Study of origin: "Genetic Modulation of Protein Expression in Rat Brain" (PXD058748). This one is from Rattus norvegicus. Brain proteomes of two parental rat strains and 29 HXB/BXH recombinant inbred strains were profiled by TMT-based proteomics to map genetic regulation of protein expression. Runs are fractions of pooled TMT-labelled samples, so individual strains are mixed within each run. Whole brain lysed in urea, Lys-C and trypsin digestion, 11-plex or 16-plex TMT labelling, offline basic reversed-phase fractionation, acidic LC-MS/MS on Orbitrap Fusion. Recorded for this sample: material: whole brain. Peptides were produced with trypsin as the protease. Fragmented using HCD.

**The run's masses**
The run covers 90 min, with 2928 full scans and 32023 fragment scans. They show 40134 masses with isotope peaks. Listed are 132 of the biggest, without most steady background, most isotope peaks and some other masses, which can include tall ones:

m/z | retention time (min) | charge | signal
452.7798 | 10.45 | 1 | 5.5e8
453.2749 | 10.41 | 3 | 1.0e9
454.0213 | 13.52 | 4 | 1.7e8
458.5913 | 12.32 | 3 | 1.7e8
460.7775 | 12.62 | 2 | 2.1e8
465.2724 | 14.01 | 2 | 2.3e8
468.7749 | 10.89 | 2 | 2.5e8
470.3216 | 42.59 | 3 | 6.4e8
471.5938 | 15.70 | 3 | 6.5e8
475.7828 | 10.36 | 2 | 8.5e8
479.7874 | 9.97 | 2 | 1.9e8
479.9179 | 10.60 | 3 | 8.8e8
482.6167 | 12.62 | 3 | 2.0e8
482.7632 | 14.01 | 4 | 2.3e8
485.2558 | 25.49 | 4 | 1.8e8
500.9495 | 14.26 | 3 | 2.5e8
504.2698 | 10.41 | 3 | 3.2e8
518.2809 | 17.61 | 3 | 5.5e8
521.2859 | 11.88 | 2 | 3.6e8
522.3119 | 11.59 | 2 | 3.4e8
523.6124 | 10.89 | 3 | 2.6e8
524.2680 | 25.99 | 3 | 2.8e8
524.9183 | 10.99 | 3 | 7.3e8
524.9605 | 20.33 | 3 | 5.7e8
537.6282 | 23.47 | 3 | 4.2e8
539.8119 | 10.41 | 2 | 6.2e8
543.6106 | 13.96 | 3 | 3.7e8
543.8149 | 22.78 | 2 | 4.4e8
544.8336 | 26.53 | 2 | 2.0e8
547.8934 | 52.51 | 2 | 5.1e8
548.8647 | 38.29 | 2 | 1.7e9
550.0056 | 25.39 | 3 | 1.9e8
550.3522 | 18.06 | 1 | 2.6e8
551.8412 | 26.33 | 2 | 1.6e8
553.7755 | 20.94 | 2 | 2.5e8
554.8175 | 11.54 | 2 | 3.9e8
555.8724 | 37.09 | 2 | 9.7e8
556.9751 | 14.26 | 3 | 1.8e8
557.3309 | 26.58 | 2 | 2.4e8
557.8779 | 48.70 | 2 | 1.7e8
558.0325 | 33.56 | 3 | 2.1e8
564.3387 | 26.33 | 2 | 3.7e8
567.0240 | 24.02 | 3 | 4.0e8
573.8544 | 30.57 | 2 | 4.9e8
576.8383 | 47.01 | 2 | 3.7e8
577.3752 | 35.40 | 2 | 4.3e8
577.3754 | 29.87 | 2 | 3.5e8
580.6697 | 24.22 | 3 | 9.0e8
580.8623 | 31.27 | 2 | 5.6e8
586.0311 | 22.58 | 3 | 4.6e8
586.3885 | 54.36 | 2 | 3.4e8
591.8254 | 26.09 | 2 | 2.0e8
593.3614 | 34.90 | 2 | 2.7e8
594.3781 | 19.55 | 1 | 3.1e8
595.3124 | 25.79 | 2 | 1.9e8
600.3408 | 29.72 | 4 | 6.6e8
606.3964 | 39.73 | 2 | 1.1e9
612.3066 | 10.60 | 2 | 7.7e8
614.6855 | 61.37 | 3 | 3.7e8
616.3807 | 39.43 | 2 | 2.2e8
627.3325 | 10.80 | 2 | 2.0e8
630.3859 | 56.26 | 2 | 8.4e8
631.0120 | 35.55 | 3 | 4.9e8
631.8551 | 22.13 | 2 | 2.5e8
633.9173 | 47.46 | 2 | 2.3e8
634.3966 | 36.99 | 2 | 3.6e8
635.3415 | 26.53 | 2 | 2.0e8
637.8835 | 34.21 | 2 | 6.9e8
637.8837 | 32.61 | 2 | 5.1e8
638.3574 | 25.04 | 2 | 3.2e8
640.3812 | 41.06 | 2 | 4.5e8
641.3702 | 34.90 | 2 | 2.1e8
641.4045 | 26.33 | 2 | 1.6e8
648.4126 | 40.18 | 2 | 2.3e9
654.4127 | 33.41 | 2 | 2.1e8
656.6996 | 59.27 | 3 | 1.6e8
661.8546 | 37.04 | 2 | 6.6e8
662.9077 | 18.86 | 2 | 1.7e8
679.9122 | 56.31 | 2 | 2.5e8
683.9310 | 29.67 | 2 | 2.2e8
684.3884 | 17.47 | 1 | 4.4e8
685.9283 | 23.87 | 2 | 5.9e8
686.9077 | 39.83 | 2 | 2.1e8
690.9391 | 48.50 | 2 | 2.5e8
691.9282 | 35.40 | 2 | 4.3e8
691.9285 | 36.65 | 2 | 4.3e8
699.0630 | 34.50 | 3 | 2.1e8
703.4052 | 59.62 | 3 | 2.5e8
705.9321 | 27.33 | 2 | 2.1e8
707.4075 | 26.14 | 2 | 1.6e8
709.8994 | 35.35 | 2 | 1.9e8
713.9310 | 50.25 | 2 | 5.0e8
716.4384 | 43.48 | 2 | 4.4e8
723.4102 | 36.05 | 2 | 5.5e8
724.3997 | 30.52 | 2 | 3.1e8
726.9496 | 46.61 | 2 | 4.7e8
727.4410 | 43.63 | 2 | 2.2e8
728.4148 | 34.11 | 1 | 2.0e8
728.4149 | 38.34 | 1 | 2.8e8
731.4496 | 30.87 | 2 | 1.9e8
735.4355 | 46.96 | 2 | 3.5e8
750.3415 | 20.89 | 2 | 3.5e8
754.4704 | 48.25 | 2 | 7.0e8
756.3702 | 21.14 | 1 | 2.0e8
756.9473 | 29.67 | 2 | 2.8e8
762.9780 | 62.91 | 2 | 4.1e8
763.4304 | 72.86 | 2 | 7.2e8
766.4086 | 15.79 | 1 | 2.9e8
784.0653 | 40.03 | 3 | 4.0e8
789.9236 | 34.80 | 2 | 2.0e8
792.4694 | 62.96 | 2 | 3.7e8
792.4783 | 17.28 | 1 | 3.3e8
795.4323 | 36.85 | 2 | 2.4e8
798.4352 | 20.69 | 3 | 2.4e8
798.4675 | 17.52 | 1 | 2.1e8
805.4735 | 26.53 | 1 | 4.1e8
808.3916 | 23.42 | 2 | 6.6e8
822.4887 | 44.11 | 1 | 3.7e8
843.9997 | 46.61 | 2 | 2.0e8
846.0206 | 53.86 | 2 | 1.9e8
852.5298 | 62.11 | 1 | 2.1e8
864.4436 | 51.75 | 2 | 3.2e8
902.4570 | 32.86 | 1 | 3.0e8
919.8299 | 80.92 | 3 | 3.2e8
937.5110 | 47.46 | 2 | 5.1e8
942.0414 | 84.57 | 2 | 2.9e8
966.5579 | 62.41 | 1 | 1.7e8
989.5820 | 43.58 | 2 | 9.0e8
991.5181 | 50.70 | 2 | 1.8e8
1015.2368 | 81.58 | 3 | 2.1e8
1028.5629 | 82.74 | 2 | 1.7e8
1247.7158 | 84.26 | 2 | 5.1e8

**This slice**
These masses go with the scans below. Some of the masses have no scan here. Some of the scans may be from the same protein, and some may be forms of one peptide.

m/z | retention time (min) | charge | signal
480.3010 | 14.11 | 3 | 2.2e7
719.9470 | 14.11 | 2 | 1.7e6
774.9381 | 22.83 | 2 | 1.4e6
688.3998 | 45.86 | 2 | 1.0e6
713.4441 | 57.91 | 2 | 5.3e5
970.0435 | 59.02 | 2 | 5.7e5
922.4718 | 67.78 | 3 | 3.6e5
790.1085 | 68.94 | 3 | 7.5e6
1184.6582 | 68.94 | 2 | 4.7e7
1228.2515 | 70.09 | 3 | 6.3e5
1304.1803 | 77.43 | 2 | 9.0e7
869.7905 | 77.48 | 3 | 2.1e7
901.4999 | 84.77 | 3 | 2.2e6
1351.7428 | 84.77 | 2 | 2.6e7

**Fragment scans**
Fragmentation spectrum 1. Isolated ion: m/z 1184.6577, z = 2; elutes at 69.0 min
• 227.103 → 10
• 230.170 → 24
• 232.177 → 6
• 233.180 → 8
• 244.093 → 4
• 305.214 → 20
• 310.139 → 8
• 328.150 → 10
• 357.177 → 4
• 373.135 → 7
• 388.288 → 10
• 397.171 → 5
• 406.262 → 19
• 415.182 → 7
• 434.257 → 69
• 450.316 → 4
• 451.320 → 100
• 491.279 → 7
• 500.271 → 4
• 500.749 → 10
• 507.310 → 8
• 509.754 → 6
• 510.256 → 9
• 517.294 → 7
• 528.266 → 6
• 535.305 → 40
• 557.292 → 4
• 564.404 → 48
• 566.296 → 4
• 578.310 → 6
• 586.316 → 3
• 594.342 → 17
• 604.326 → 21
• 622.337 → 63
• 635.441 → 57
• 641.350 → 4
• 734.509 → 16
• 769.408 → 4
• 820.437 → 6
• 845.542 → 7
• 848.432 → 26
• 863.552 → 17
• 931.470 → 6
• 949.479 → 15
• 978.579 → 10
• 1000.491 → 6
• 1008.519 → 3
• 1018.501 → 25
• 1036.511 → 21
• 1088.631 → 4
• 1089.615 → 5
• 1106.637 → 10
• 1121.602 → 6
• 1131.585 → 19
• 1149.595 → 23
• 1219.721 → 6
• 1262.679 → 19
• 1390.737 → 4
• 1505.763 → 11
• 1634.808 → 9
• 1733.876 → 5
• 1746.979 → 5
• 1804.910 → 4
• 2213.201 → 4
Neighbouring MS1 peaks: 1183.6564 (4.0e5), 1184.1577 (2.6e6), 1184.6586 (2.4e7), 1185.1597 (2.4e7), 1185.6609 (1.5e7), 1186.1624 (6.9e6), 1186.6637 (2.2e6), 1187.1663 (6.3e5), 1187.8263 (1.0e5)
Assigned peaks: 451.320 [y(1)], 564.404 [y(2)], 635.441 [y(3)], 734.509 [y(4)], 863.552 [y(5)], 978.579 [y(6)], 1106.637 [y(7)], 1219.721 [y(8)], 1746.979 [y(13)], 434.257 [b(1)], 535.305 [b(2)], 622.337 [b(3)], 848.432 [b(5)], 949.479 [b(6)], 1036.511 [b(7)], 1149.595 [b(8)], 1262.679 [b(9)], 1390.737 [b(10)], 1505.763 [b(11)], 1634.808 [b(12)], 1733.876 [b(13)], 1804.910 [b(14)], 845.542 [y(5)-H2O], 1088.631 [y(7)-H2O], 1089.615 [y(7)-NH3], 517.294 [b(2)-H2O], 604.326 [b(3)-H2O], 931.470 [b(6)-H2O], 1018.501 [b(7)-H2O], 1131.585 [b(8)-H2O], 406.262 [a(1)], 507.310 [a(2)], 594.342 [a(3)], 820.437 [a(5)], 1008.519 [a(7)], 1121.602 [a(8)], 227.103 [int PE], 244.093 [int QD], 310.139 [int PET-H2O], 328.150 [int PET], 357.177 [int IQD], 373.135 [int QDE], 415.182 [int TSPE], 528.266 [int PETSL], 641.350 [int PETSLI], 305.214 [whole tag]
Proposed sequence: (+304.21)-ETSPETSLIQDEVALK(+304.21) (99%)
From: Microtubule-associated protein 2 (Map2, P15146)

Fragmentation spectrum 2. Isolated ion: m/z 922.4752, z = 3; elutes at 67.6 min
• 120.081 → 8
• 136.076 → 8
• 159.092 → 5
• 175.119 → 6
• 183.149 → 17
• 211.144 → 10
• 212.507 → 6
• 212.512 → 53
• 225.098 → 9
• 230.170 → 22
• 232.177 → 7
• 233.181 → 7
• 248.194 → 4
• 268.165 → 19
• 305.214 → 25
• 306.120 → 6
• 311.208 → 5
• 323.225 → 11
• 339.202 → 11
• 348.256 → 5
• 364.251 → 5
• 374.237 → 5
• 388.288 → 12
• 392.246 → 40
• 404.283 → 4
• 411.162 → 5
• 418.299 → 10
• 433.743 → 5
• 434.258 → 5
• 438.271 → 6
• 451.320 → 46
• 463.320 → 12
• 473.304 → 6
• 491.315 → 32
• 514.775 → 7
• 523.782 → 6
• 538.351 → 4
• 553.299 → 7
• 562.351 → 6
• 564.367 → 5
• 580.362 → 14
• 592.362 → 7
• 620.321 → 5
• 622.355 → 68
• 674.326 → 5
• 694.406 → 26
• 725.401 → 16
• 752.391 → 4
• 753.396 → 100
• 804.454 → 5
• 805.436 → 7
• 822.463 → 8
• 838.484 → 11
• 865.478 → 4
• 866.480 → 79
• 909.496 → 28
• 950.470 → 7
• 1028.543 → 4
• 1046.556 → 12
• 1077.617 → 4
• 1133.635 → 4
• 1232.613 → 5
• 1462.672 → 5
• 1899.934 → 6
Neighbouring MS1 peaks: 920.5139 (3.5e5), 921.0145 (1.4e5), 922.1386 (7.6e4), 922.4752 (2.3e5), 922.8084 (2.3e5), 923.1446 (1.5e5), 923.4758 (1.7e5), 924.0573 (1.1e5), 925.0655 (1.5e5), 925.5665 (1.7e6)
Assigned peaks: 451.320 [y(1)], 580.362 [y(2)], 694.406 [y(3)], 822.463 [y(4)], 909.496 [y(5)], 1046.556 [y(6)], 523.782 [y(6) 2+], 1232.613 [y(8)], 674.326 [y(9) 2+], 1462.672 [y(10)], 1899.934 [y(15)], 950.470 [y(15) 2+], 392.246 [b(1)], 491.315 [b(2)], 622.355 [b(3)], 753.396 [b(4)], 866.480 [b(5)], 1133.635 [b(8)], 562.351 [y(2)-H2O], 804.454 [y(4)-H2O], 805.436 [y(4)-NH3], 1028.543 [y(6)-H2O], 514.775 [y(6)-H2O 2+], 473.304 [b(2)-H2O], 364.251 [a(1)], 463.320 [a(2)], 725.401 [a(4)], 838.484 [a(5)], 183.149 [int LP-CO], 211.144 [int LP], 225.098 [int HS], 268.165 [int PLG], 339.202 [int PLGA], 411.162 [int GEHS], 438.271 [int PLGAV], 553.299 [int PLGAVD], 305.214 [whole tag]
Proposed sequence: (+304.21)-SVMMLPLGAVDDGEHSQNEK(+304.21) (99%)
From: Beta-Ala-His dipeptidase (Cndp1, Q66HG3)

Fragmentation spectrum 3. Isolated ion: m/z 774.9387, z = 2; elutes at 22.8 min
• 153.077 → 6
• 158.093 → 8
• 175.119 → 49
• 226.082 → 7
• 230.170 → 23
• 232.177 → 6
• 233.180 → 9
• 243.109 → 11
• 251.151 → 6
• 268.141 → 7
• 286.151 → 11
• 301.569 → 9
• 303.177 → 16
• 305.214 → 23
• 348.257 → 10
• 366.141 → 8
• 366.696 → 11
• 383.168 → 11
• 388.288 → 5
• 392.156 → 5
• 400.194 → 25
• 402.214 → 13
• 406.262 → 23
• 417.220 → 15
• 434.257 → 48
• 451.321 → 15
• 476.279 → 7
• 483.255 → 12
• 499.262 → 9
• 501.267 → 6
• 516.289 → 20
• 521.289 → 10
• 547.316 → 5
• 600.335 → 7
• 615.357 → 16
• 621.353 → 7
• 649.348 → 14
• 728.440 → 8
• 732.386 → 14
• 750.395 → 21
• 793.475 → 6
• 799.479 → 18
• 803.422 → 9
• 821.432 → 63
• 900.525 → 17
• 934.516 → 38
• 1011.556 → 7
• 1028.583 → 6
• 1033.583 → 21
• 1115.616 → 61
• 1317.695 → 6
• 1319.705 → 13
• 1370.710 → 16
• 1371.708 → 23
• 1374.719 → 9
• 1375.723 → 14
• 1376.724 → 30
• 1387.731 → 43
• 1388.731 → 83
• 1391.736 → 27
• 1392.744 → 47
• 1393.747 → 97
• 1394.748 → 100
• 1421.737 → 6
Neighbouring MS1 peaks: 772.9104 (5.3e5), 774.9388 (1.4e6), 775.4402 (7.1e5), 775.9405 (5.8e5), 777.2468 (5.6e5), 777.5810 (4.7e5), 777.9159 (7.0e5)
Assigned peaks: 175.119 [y(1)], 303.177 [y(2)], 417.220 [y(3)], 516.289 [y(4)], 615.357 [y(5)], 728.440 [y(6)], 799.479 [y(7)], 900.525 [y(8)], 1028.583 [y(9)], 1115.616 [y(10)], 434.257 [b(1)], 521.289 [b(2)], 649.348 [b(3)], 750.395 [b(4)], 821.432 [b(5)], 934.516 [b(6)], 1033.583 [b(7)], 158.093 [y(1)-NH3], 286.151 [y(2)-NH3], 400.194 [y(3)-NH3], 499.262 [y(4)-NH3], 1011.556 [y(9)-NH3], 732.386 [b(4)-H2O], 803.422 [b(5)-H2O], 406.262 [a(1)], 621.353 [a(3)], 243.109 [int NQ], 305.214 [whole tag]
Proposed sequence: (+304.21)-ESQTALVVNQR (99%)
From: Transmembrane protein 100 (Tmem100, Q569C0)

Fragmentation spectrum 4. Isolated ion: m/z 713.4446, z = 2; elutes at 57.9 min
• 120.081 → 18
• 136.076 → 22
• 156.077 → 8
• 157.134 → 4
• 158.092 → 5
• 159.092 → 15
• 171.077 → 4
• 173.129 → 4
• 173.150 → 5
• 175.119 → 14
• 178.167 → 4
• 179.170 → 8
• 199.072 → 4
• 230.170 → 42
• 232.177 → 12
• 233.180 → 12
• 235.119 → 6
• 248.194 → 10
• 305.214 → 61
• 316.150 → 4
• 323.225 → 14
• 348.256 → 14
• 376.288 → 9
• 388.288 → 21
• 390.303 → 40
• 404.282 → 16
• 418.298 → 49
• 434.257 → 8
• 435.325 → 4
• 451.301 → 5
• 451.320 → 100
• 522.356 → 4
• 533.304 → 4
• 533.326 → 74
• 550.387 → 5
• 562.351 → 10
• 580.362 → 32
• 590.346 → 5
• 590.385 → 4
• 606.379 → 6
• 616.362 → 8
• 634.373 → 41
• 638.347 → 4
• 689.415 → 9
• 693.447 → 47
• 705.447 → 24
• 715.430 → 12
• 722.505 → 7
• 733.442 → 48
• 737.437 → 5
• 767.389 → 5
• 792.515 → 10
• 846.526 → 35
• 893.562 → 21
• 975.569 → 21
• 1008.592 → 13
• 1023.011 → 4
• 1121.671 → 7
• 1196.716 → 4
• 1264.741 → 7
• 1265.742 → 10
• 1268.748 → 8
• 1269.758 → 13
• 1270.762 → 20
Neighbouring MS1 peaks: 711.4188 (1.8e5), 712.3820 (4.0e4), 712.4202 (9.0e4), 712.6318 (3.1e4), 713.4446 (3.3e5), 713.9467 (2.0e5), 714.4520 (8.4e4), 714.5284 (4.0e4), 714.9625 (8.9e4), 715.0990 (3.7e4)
Assigned peaks: 451.320 [y(1)], 580.362 [y(2)], 693.447 [y(3)], 792.515 [y(4)], 893.562 [y(5)], 1008.592 [y(6)], 418.298 [b(1)], 533.326 [b(2)], 634.373 [b(3)], 733.442 [b(4)], 846.526 [b(5)], 975.569 [b(6)], 562.351 [y(2)-H2O], 616.362 [b(3)-H2O], 715.430 [b(4)-H2O], 390.303 [a(1)], 606.379 [a(3)], 705.447 [a(4)], 316.150 [int DTV], 305.214 [whole tag]
Proposed sequence: (+304.21)-LDTVLEK(+304.21) (98%)
From: Microtubule-associated protein 2 (Map2, P15146)

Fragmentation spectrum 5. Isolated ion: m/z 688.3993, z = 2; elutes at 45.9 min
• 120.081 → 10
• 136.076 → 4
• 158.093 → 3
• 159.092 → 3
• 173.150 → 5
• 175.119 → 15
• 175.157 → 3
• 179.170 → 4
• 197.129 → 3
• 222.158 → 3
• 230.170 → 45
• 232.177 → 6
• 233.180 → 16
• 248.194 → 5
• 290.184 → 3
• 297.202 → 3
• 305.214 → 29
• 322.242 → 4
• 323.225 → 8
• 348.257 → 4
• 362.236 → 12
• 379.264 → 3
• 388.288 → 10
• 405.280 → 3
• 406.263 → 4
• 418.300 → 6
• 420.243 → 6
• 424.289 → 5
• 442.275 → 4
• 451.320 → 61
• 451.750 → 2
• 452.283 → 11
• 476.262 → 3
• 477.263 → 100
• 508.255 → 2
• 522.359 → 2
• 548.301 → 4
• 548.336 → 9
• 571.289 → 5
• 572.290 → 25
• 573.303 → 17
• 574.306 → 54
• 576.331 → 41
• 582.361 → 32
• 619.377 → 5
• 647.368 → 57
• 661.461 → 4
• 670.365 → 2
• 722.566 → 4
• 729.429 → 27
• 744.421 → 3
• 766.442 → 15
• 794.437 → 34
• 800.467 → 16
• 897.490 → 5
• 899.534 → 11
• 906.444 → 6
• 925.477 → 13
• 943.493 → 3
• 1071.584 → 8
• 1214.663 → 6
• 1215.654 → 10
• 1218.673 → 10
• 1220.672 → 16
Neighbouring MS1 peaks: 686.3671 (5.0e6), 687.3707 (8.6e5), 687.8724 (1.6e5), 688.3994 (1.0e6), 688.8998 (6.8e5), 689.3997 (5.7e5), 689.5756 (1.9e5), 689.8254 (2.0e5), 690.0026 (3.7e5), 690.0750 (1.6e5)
Assigned peaks: 451.320 [y(1)], 582.361 [y(2)], 729.429 [y(3)], 800.467 [y(4)], 899.534 [y(5)], 362.236 [b(1)], 477.263 [b(2)], 576.331 [b(3)], 647.368 [b(4)], 794.437 [b(5)], 925.477 [b(6)], 548.336 [a(3)], 619.377 [a(4)], 766.442 [a(5)], 120.081 [immonium F], 305.214 [whole tag]
Proposed sequence: (+304.21)-GDVAFMK(+304.21) (99%)
From: Inhibitor of carbonic anhydrase (Inhca, A0ABK0LXQ3)

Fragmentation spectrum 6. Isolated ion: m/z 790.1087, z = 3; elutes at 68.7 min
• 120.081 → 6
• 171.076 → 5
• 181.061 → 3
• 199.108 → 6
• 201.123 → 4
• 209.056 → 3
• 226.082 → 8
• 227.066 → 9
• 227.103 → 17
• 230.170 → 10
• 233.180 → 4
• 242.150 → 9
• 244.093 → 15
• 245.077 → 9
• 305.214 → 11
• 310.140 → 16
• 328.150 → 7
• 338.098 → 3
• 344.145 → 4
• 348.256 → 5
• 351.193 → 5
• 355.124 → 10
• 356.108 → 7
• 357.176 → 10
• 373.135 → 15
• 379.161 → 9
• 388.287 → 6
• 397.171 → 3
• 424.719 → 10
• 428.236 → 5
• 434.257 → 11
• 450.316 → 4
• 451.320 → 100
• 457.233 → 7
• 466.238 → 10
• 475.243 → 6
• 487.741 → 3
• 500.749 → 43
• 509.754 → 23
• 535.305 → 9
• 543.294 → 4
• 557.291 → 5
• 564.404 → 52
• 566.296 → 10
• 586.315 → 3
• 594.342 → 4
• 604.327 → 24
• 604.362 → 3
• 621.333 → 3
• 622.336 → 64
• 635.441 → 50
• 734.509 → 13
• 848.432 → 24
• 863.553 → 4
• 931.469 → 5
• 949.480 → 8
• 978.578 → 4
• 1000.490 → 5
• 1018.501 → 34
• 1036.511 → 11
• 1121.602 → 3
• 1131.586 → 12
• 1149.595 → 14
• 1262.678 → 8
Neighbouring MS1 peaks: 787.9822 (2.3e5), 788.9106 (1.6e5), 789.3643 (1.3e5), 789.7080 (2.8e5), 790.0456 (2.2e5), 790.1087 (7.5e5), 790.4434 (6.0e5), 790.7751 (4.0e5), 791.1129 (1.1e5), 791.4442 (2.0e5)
Same neutral mass as scan 1, in a different charge state and at about the same time. Shared peaks include that scan's b(8), b(9), y(1), y(2), y(3), y(4), y(5) and y(6).
Assigned peaks: 451.320 [y(1)], 564.404 [y(2)], 635.441 [y(3)], 734.509 [y(4)], 863.553 [y(5)], 978.578 [y(6)], 434.257 [b(1)], 535.305 [b(2)], 622.336 [b(3)], 848.432 [b(5)], 949.480 [b(6)], 1036.511 [b(7)], 1149.595 [b(8)], 1262.678 [b(9)], 604.327 [b(3)-H2O], 931.469 [b(6)-H2O], 1018.501 [b(7)-H2O], 1131.586 [b(8)-H2O], 594.342 [a(3)], 1121.602 [a(8)], 199.108 [int PE-CO], 201.123 [int SL], 227.066 [int DE-H2O], 227.103 [int PE], 242.150 [int IQ], 244.093 [int QD], 245.077 [int DE], 310.140 [int PET-H2O], 328.150 [int PET], 344.145 [int DEV], 355.124 [int QDE-H2O], 357.176 [int IQD], 373.135 [int QDE], 305.214 [whole tag]
Proposed sequence: (+304.21)-ETSPETSLIQDEVALK(+304.21) (99%)
From: Microtubule-associated protein 2 (Map2, P15146)

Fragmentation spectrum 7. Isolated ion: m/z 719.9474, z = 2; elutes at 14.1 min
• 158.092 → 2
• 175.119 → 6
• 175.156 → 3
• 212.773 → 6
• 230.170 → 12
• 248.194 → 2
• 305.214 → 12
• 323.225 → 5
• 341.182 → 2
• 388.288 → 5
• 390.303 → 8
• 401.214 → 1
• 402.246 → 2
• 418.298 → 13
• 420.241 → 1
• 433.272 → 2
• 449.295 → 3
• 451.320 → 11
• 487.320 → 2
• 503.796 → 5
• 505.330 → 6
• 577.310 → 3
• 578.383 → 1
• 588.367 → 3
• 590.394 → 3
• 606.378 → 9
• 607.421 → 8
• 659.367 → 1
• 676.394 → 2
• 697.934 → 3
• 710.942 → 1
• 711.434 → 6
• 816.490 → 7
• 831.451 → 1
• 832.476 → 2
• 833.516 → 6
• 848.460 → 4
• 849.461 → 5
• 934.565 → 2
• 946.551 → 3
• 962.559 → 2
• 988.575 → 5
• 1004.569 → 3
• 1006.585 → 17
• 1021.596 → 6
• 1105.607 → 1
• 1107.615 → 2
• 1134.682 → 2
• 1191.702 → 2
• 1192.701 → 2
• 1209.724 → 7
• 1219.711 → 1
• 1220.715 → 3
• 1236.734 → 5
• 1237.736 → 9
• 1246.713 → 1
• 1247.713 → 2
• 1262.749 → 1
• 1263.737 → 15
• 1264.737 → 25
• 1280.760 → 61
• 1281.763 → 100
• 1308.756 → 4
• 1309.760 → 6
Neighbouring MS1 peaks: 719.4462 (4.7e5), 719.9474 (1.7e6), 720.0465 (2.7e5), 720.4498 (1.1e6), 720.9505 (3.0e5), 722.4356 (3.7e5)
Assigned peaks: 451.320 [y(1)], 607.421 [y(2)], 833.516 [y(4)], 934.565 [y(5)], 1021.596 [y(6)], 418.298 [b(1)], 505.330 [b(2)], 606.378 [b(3)], 832.476 [b(5)], 988.575 [b(6)], 590.394 [y(2)-NH3], 816.490 [y(4)-NH3], 1004.569 [y(6)-NH3], 487.320 [b(2)-H2O], 588.367 [b(3)-H2O], 390.303 [a(1)], 578.383 [a(3)], 710.942 [prec-H2O 2+], 711.434 [prec-NH3 2+], 305.214 [whole tag]
Proposed sequence: (+304.21)-ISTPERK(+304.21) (95%)
From: a variant or close relative of Microtubule-associated protein 2 (Map2, P15146)

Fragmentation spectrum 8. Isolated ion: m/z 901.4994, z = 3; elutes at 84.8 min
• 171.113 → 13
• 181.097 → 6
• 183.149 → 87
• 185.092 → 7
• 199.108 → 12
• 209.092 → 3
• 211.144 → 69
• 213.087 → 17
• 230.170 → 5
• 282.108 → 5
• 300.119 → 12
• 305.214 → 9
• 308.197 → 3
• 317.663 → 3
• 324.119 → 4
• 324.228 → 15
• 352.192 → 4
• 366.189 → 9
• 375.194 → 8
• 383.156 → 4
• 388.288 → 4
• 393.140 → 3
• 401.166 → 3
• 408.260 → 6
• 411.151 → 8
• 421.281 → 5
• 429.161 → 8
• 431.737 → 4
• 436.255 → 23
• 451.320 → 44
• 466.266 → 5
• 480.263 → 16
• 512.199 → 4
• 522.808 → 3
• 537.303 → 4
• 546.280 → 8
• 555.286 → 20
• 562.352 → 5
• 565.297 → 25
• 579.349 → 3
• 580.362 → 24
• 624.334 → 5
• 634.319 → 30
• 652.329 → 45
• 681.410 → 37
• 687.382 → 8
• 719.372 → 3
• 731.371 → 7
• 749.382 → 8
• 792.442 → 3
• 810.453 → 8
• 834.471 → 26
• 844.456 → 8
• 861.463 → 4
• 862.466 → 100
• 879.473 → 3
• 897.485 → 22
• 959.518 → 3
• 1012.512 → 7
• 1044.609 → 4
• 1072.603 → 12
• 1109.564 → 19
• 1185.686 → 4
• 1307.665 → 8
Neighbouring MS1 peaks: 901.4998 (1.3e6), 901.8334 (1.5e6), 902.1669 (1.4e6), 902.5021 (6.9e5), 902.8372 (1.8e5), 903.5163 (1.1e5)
Assigned peaks: 451.320 [y(1)], 580.362 [y(2)], 681.410 [y(3)], 810.453 [y(4)], 897.485 [y(5)], 1012.512 [y(6)], 1109.564 [y(7)], 555.286 [y(7) 2+], 1307.665 [y(9)], 436.255 [b(1)], 565.297 [b(2)], 652.329 [b(3)], 749.382 [b(4)], 862.466 [b(5)], 959.518 [b(6)], 1072.603 [b(7)], 1185.686 [b(8)], 562.352 [y(2)-H2O], 792.442 [y(4)-H2O], 879.473 [y(5)-H2O], 546.280 [y(7)-H2O 2+], 634.319 [b(3)-H2O], 731.371 [b(4)-H2O], 844.456 [b(5)-H2O], 408.260 [a(1)], 537.303 [a(2)], 624.334 [a(3)], 834.471 [a(5)], 1044.609 [a(7)], 171.113 [int PT-CO], 181.097 [int PT-H2O], 183.149 [int PI-CO], 185.092 [int SP], 199.108 [int PT], 211.144 [int PI], 213.087 [int PD], 282.108 [int PDS-H2O], 300.119 [int PDS], 308.197 [int PIP], 324.228 [int IPI], 401.166 [int TPDS], 421.281 [int PIPI], 429.161 [int PDSE], 305.214 [whole tag]
Proposed sequence: (+304.21)-MESPIPILPLPTPDSETEK(+304.21) (99%)
From: Septin-5 (Septin5, Q9JJM9)

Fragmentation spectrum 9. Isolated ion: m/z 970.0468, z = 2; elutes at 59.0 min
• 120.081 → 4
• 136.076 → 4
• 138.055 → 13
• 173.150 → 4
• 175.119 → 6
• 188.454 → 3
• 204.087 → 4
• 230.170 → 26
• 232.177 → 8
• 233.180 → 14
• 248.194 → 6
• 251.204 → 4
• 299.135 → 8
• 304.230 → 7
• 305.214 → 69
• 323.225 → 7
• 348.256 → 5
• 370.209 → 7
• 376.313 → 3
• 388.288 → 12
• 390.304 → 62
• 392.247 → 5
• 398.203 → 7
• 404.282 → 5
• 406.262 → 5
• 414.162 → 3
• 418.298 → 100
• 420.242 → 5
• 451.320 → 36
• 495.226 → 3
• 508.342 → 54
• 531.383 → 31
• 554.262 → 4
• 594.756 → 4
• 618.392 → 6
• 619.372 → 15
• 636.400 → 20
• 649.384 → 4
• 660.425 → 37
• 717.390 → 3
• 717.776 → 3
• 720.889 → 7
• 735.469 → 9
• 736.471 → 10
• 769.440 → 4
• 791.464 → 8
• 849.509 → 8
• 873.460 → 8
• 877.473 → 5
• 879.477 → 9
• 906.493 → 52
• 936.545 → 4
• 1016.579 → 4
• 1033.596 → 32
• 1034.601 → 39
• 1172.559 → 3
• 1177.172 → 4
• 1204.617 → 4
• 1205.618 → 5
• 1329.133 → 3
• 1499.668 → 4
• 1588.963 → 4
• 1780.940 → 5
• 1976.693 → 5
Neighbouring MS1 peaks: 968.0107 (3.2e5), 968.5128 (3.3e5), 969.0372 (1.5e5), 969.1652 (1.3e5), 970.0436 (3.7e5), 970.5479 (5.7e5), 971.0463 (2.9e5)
Assigned peaks: 451.320 [y(1)], 508.342 [y(2)], 636.400 [y(3)], 735.469 [y(4)], 849.509 [y(5)], 936.545 [y(6)], 1033.596 [y(7)], 418.298 [b(1)], 531.383 [b(2)], 660.425 [b(3)], 791.464 [b(4)], 906.493 [b(5)], 1204.617 [b(8)], 618.392 [y(3)-H2O], 619.372 [y(3)-NH3], 1016.579 [y(7)-NH3], 390.304 [a(1)], 299.135 [int PSN], 398.203 [int PSNV], 414.162 [int DPSN], 305.214 [whole tag], 1034.601 [y(7) 13C], 1205.618 [b(8) 13C]
Proposed sequence: (+304.21)-ILEMDPSNVQGK(+304.21) (99%)
From: Protein O-mannosyl-transferase TMTC3 (Tmtc3, A6IG92)

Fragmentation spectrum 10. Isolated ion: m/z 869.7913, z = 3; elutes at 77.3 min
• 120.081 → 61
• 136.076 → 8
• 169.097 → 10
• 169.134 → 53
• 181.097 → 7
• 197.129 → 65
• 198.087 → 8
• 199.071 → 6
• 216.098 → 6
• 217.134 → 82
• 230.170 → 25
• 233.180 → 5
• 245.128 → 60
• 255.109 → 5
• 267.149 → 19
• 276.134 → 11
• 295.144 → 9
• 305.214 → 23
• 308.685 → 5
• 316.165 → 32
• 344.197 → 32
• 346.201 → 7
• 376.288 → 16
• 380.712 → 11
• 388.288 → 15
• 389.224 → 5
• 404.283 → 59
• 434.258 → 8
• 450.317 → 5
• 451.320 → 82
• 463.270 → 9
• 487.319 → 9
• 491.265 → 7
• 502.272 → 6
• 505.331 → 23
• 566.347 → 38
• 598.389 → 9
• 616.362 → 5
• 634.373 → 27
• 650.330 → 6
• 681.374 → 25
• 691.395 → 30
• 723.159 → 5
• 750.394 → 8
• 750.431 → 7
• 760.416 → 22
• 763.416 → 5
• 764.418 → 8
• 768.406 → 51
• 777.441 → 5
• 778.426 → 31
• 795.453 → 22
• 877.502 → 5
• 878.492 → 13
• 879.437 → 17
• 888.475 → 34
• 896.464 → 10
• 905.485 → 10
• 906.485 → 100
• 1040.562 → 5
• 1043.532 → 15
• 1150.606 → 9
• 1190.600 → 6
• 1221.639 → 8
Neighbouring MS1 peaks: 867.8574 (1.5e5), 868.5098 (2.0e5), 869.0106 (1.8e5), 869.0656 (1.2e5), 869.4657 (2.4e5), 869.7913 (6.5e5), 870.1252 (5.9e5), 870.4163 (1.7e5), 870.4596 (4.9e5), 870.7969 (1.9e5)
Assigned peaks: 451.320 [y(1)], 566.347 [y(2)], 681.374 [y(3)], 768.406 [y(4)], 896.464 [y(5)], 1043.532 [y(6)], 1190.600 [y(7)], 404.283 [b(1)], 505.331 [b(2)], 634.373 [b(3)], 691.395 [b(4)], 778.426 [b(5)], 906.485 [b(6)], 1150.606 [b(8)], 1221.639 [b(9)], 750.394 [y(4)-H2O], 879.437 [y(5)-NH3], 487.319 [b(2)-H2O], 616.362 [b(3)-H2O], 760.416 [b(5)-H2O], 888.475 [b(6)-H2O], 376.288 [a(1)], 750.431 [a(5)], 878.492 [a(6)], 169.097 [int AP], 169.134 [int PV-CO], 197.129 [int PV], 198.087 [int SQ-H2O], 216.098 [int SQ], 217.134 [int PF-CO], 245.128 [int PF], 267.149 [int FF-CO], 276.134 [int FQ], 295.144 [int FF], 316.165 [int PFA], 344.197 [int PVF], 491.265 [int PVFF], 120.081 [immonium F], 305.214 [whole tag]
Proposed sequence: (+304.21)-VTEGSQPFAPVFFQSDDK(+304.21) (99%)
From: Microtubule-associated protein 2 (Map2, P15146)

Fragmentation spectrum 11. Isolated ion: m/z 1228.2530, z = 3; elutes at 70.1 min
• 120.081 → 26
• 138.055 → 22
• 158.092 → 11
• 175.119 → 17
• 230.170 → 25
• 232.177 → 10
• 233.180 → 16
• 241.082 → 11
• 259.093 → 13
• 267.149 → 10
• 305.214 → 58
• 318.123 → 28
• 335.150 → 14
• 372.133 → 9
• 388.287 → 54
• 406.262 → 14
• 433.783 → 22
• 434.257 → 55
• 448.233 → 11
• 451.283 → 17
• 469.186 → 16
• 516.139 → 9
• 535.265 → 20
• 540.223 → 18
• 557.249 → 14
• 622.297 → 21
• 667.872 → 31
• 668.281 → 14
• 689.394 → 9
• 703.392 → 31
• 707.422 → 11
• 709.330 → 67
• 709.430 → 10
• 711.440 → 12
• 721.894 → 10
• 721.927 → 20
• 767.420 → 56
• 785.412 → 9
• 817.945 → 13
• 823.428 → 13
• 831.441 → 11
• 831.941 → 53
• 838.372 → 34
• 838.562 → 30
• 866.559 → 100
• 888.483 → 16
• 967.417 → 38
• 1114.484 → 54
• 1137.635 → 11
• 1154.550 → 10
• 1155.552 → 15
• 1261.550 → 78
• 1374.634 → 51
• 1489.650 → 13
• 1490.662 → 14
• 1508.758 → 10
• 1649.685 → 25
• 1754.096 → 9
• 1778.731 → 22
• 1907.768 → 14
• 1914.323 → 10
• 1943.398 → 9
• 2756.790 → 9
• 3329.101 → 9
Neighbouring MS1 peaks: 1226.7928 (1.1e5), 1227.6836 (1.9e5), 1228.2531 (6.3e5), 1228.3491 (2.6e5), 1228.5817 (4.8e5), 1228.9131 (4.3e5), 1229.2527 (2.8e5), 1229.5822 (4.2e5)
Assigned peaks: 175.119 [y(1)], 335.150 [y(2)], 448.233 [y(3)], 535.265 [y(4)], 622.297 [y(5)], 709.330 [y(6)], 838.372 [y(7)], 967.417 [y(8)], 1114.484 [y(9)], 1261.550 [y(10)], 1374.634 [y(11)], 1489.650 [y(12)], 1649.685 [y(13)], 1778.731 [y(14)], 1907.768 [y(15)], 434.257 [b(1)], 866.559 [b(2)], 433.783 [b(2) 2+], 667.872 [b(6) 2+], 703.392 [b(7) 2+], 767.420 [b(8) 2+], 831.941 [b(9) 2+], 888.483 [b(10) 2+], 158.092 [y(1)-NH3], 318.123 [y(2)-NH3], 823.428 [b(9)-NH3 2+], 406.262 [a(1)], 838.562 [a(2)], 241.082 [int EE-H2O], 259.093 [int EE], 372.133 [int PC(+57.02)N], 469.186 [int PPC(+57.02)N], 540.223 [int PPC(+57.02)NA], 668.281 [int PPC(+57.02)NAQ], 120.081 [immonium F], 305.214 [whole tag], 1490.662 [y(12) 13C]
Proposed sequence: (+304.21)-EK(+304.21)PPC(+57.02)NAQELEEC(+57.02)DIFFEESSSLC(+57.02)R (99%)
From: NudC domain-containing protein 1 (Nudcd1, A0A9K3Y8F7)

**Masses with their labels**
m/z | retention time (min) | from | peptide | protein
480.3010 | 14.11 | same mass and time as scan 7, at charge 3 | (+304.21)-ISTPERK(+304.21) | a variant or close relative of Map2
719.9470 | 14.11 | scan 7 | (+304.21)-ISTPERK(+304.21) | a variant or close relative of Map2
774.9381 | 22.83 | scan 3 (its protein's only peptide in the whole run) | (+304.21)-ESQTALVVNQR | Tmem100 (rests on one peptide)
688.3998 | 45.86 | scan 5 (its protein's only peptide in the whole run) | (+304.21)-GDVAFMK(+304.21) | Inhca (rests on one peptide)
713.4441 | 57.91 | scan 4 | (+304.21)-LDTVLEK(+304.21) | Map2
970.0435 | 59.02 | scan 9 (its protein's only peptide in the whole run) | (+304.21)-ILEMDPSNVQGK(+304.21) | Tmtc3 (rests on one peptide)
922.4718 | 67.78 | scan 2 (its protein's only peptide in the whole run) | (+304.21)-SVMMLPLGAVDDGEHSQNEK(+304.21) | Cndp1 (rests on one peptide)
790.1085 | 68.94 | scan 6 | (+304.21)-ETSPETSLIQDEVALK(+304.21) | Map2
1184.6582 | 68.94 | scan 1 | (+304.21)-ETSPETSLIQDEVALK(+304.21) | Map2
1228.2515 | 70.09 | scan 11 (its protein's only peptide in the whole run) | (+304.21)-EK(+304.21)PPC(+57.02)NAQELEEC(+57.02)DIFFEESSSLC(+57.02)R | Nudcd1 (rests on one peptide)
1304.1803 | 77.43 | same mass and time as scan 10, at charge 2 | (+304.21)-VTEGSQPFAPVFFQSDDK(+304.21) | Map2
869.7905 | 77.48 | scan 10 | (+304.21)-VTEGSQPFAPVFFQSDDK(+304.21) | Map2
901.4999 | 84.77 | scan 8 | (+304.21)-MESPIPILPLPTPDSETEK(+304.21) | Septin5
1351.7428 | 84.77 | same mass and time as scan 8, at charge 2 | (+304.21)-MESPIPILPLPTPDSETEK(+304.21) | Septin5

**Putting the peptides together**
- Scans 1, 4, 6, 7 and 10: 4 peptides of Microtubule-associated protein 2 (Map2, P15146) or of its close relatives.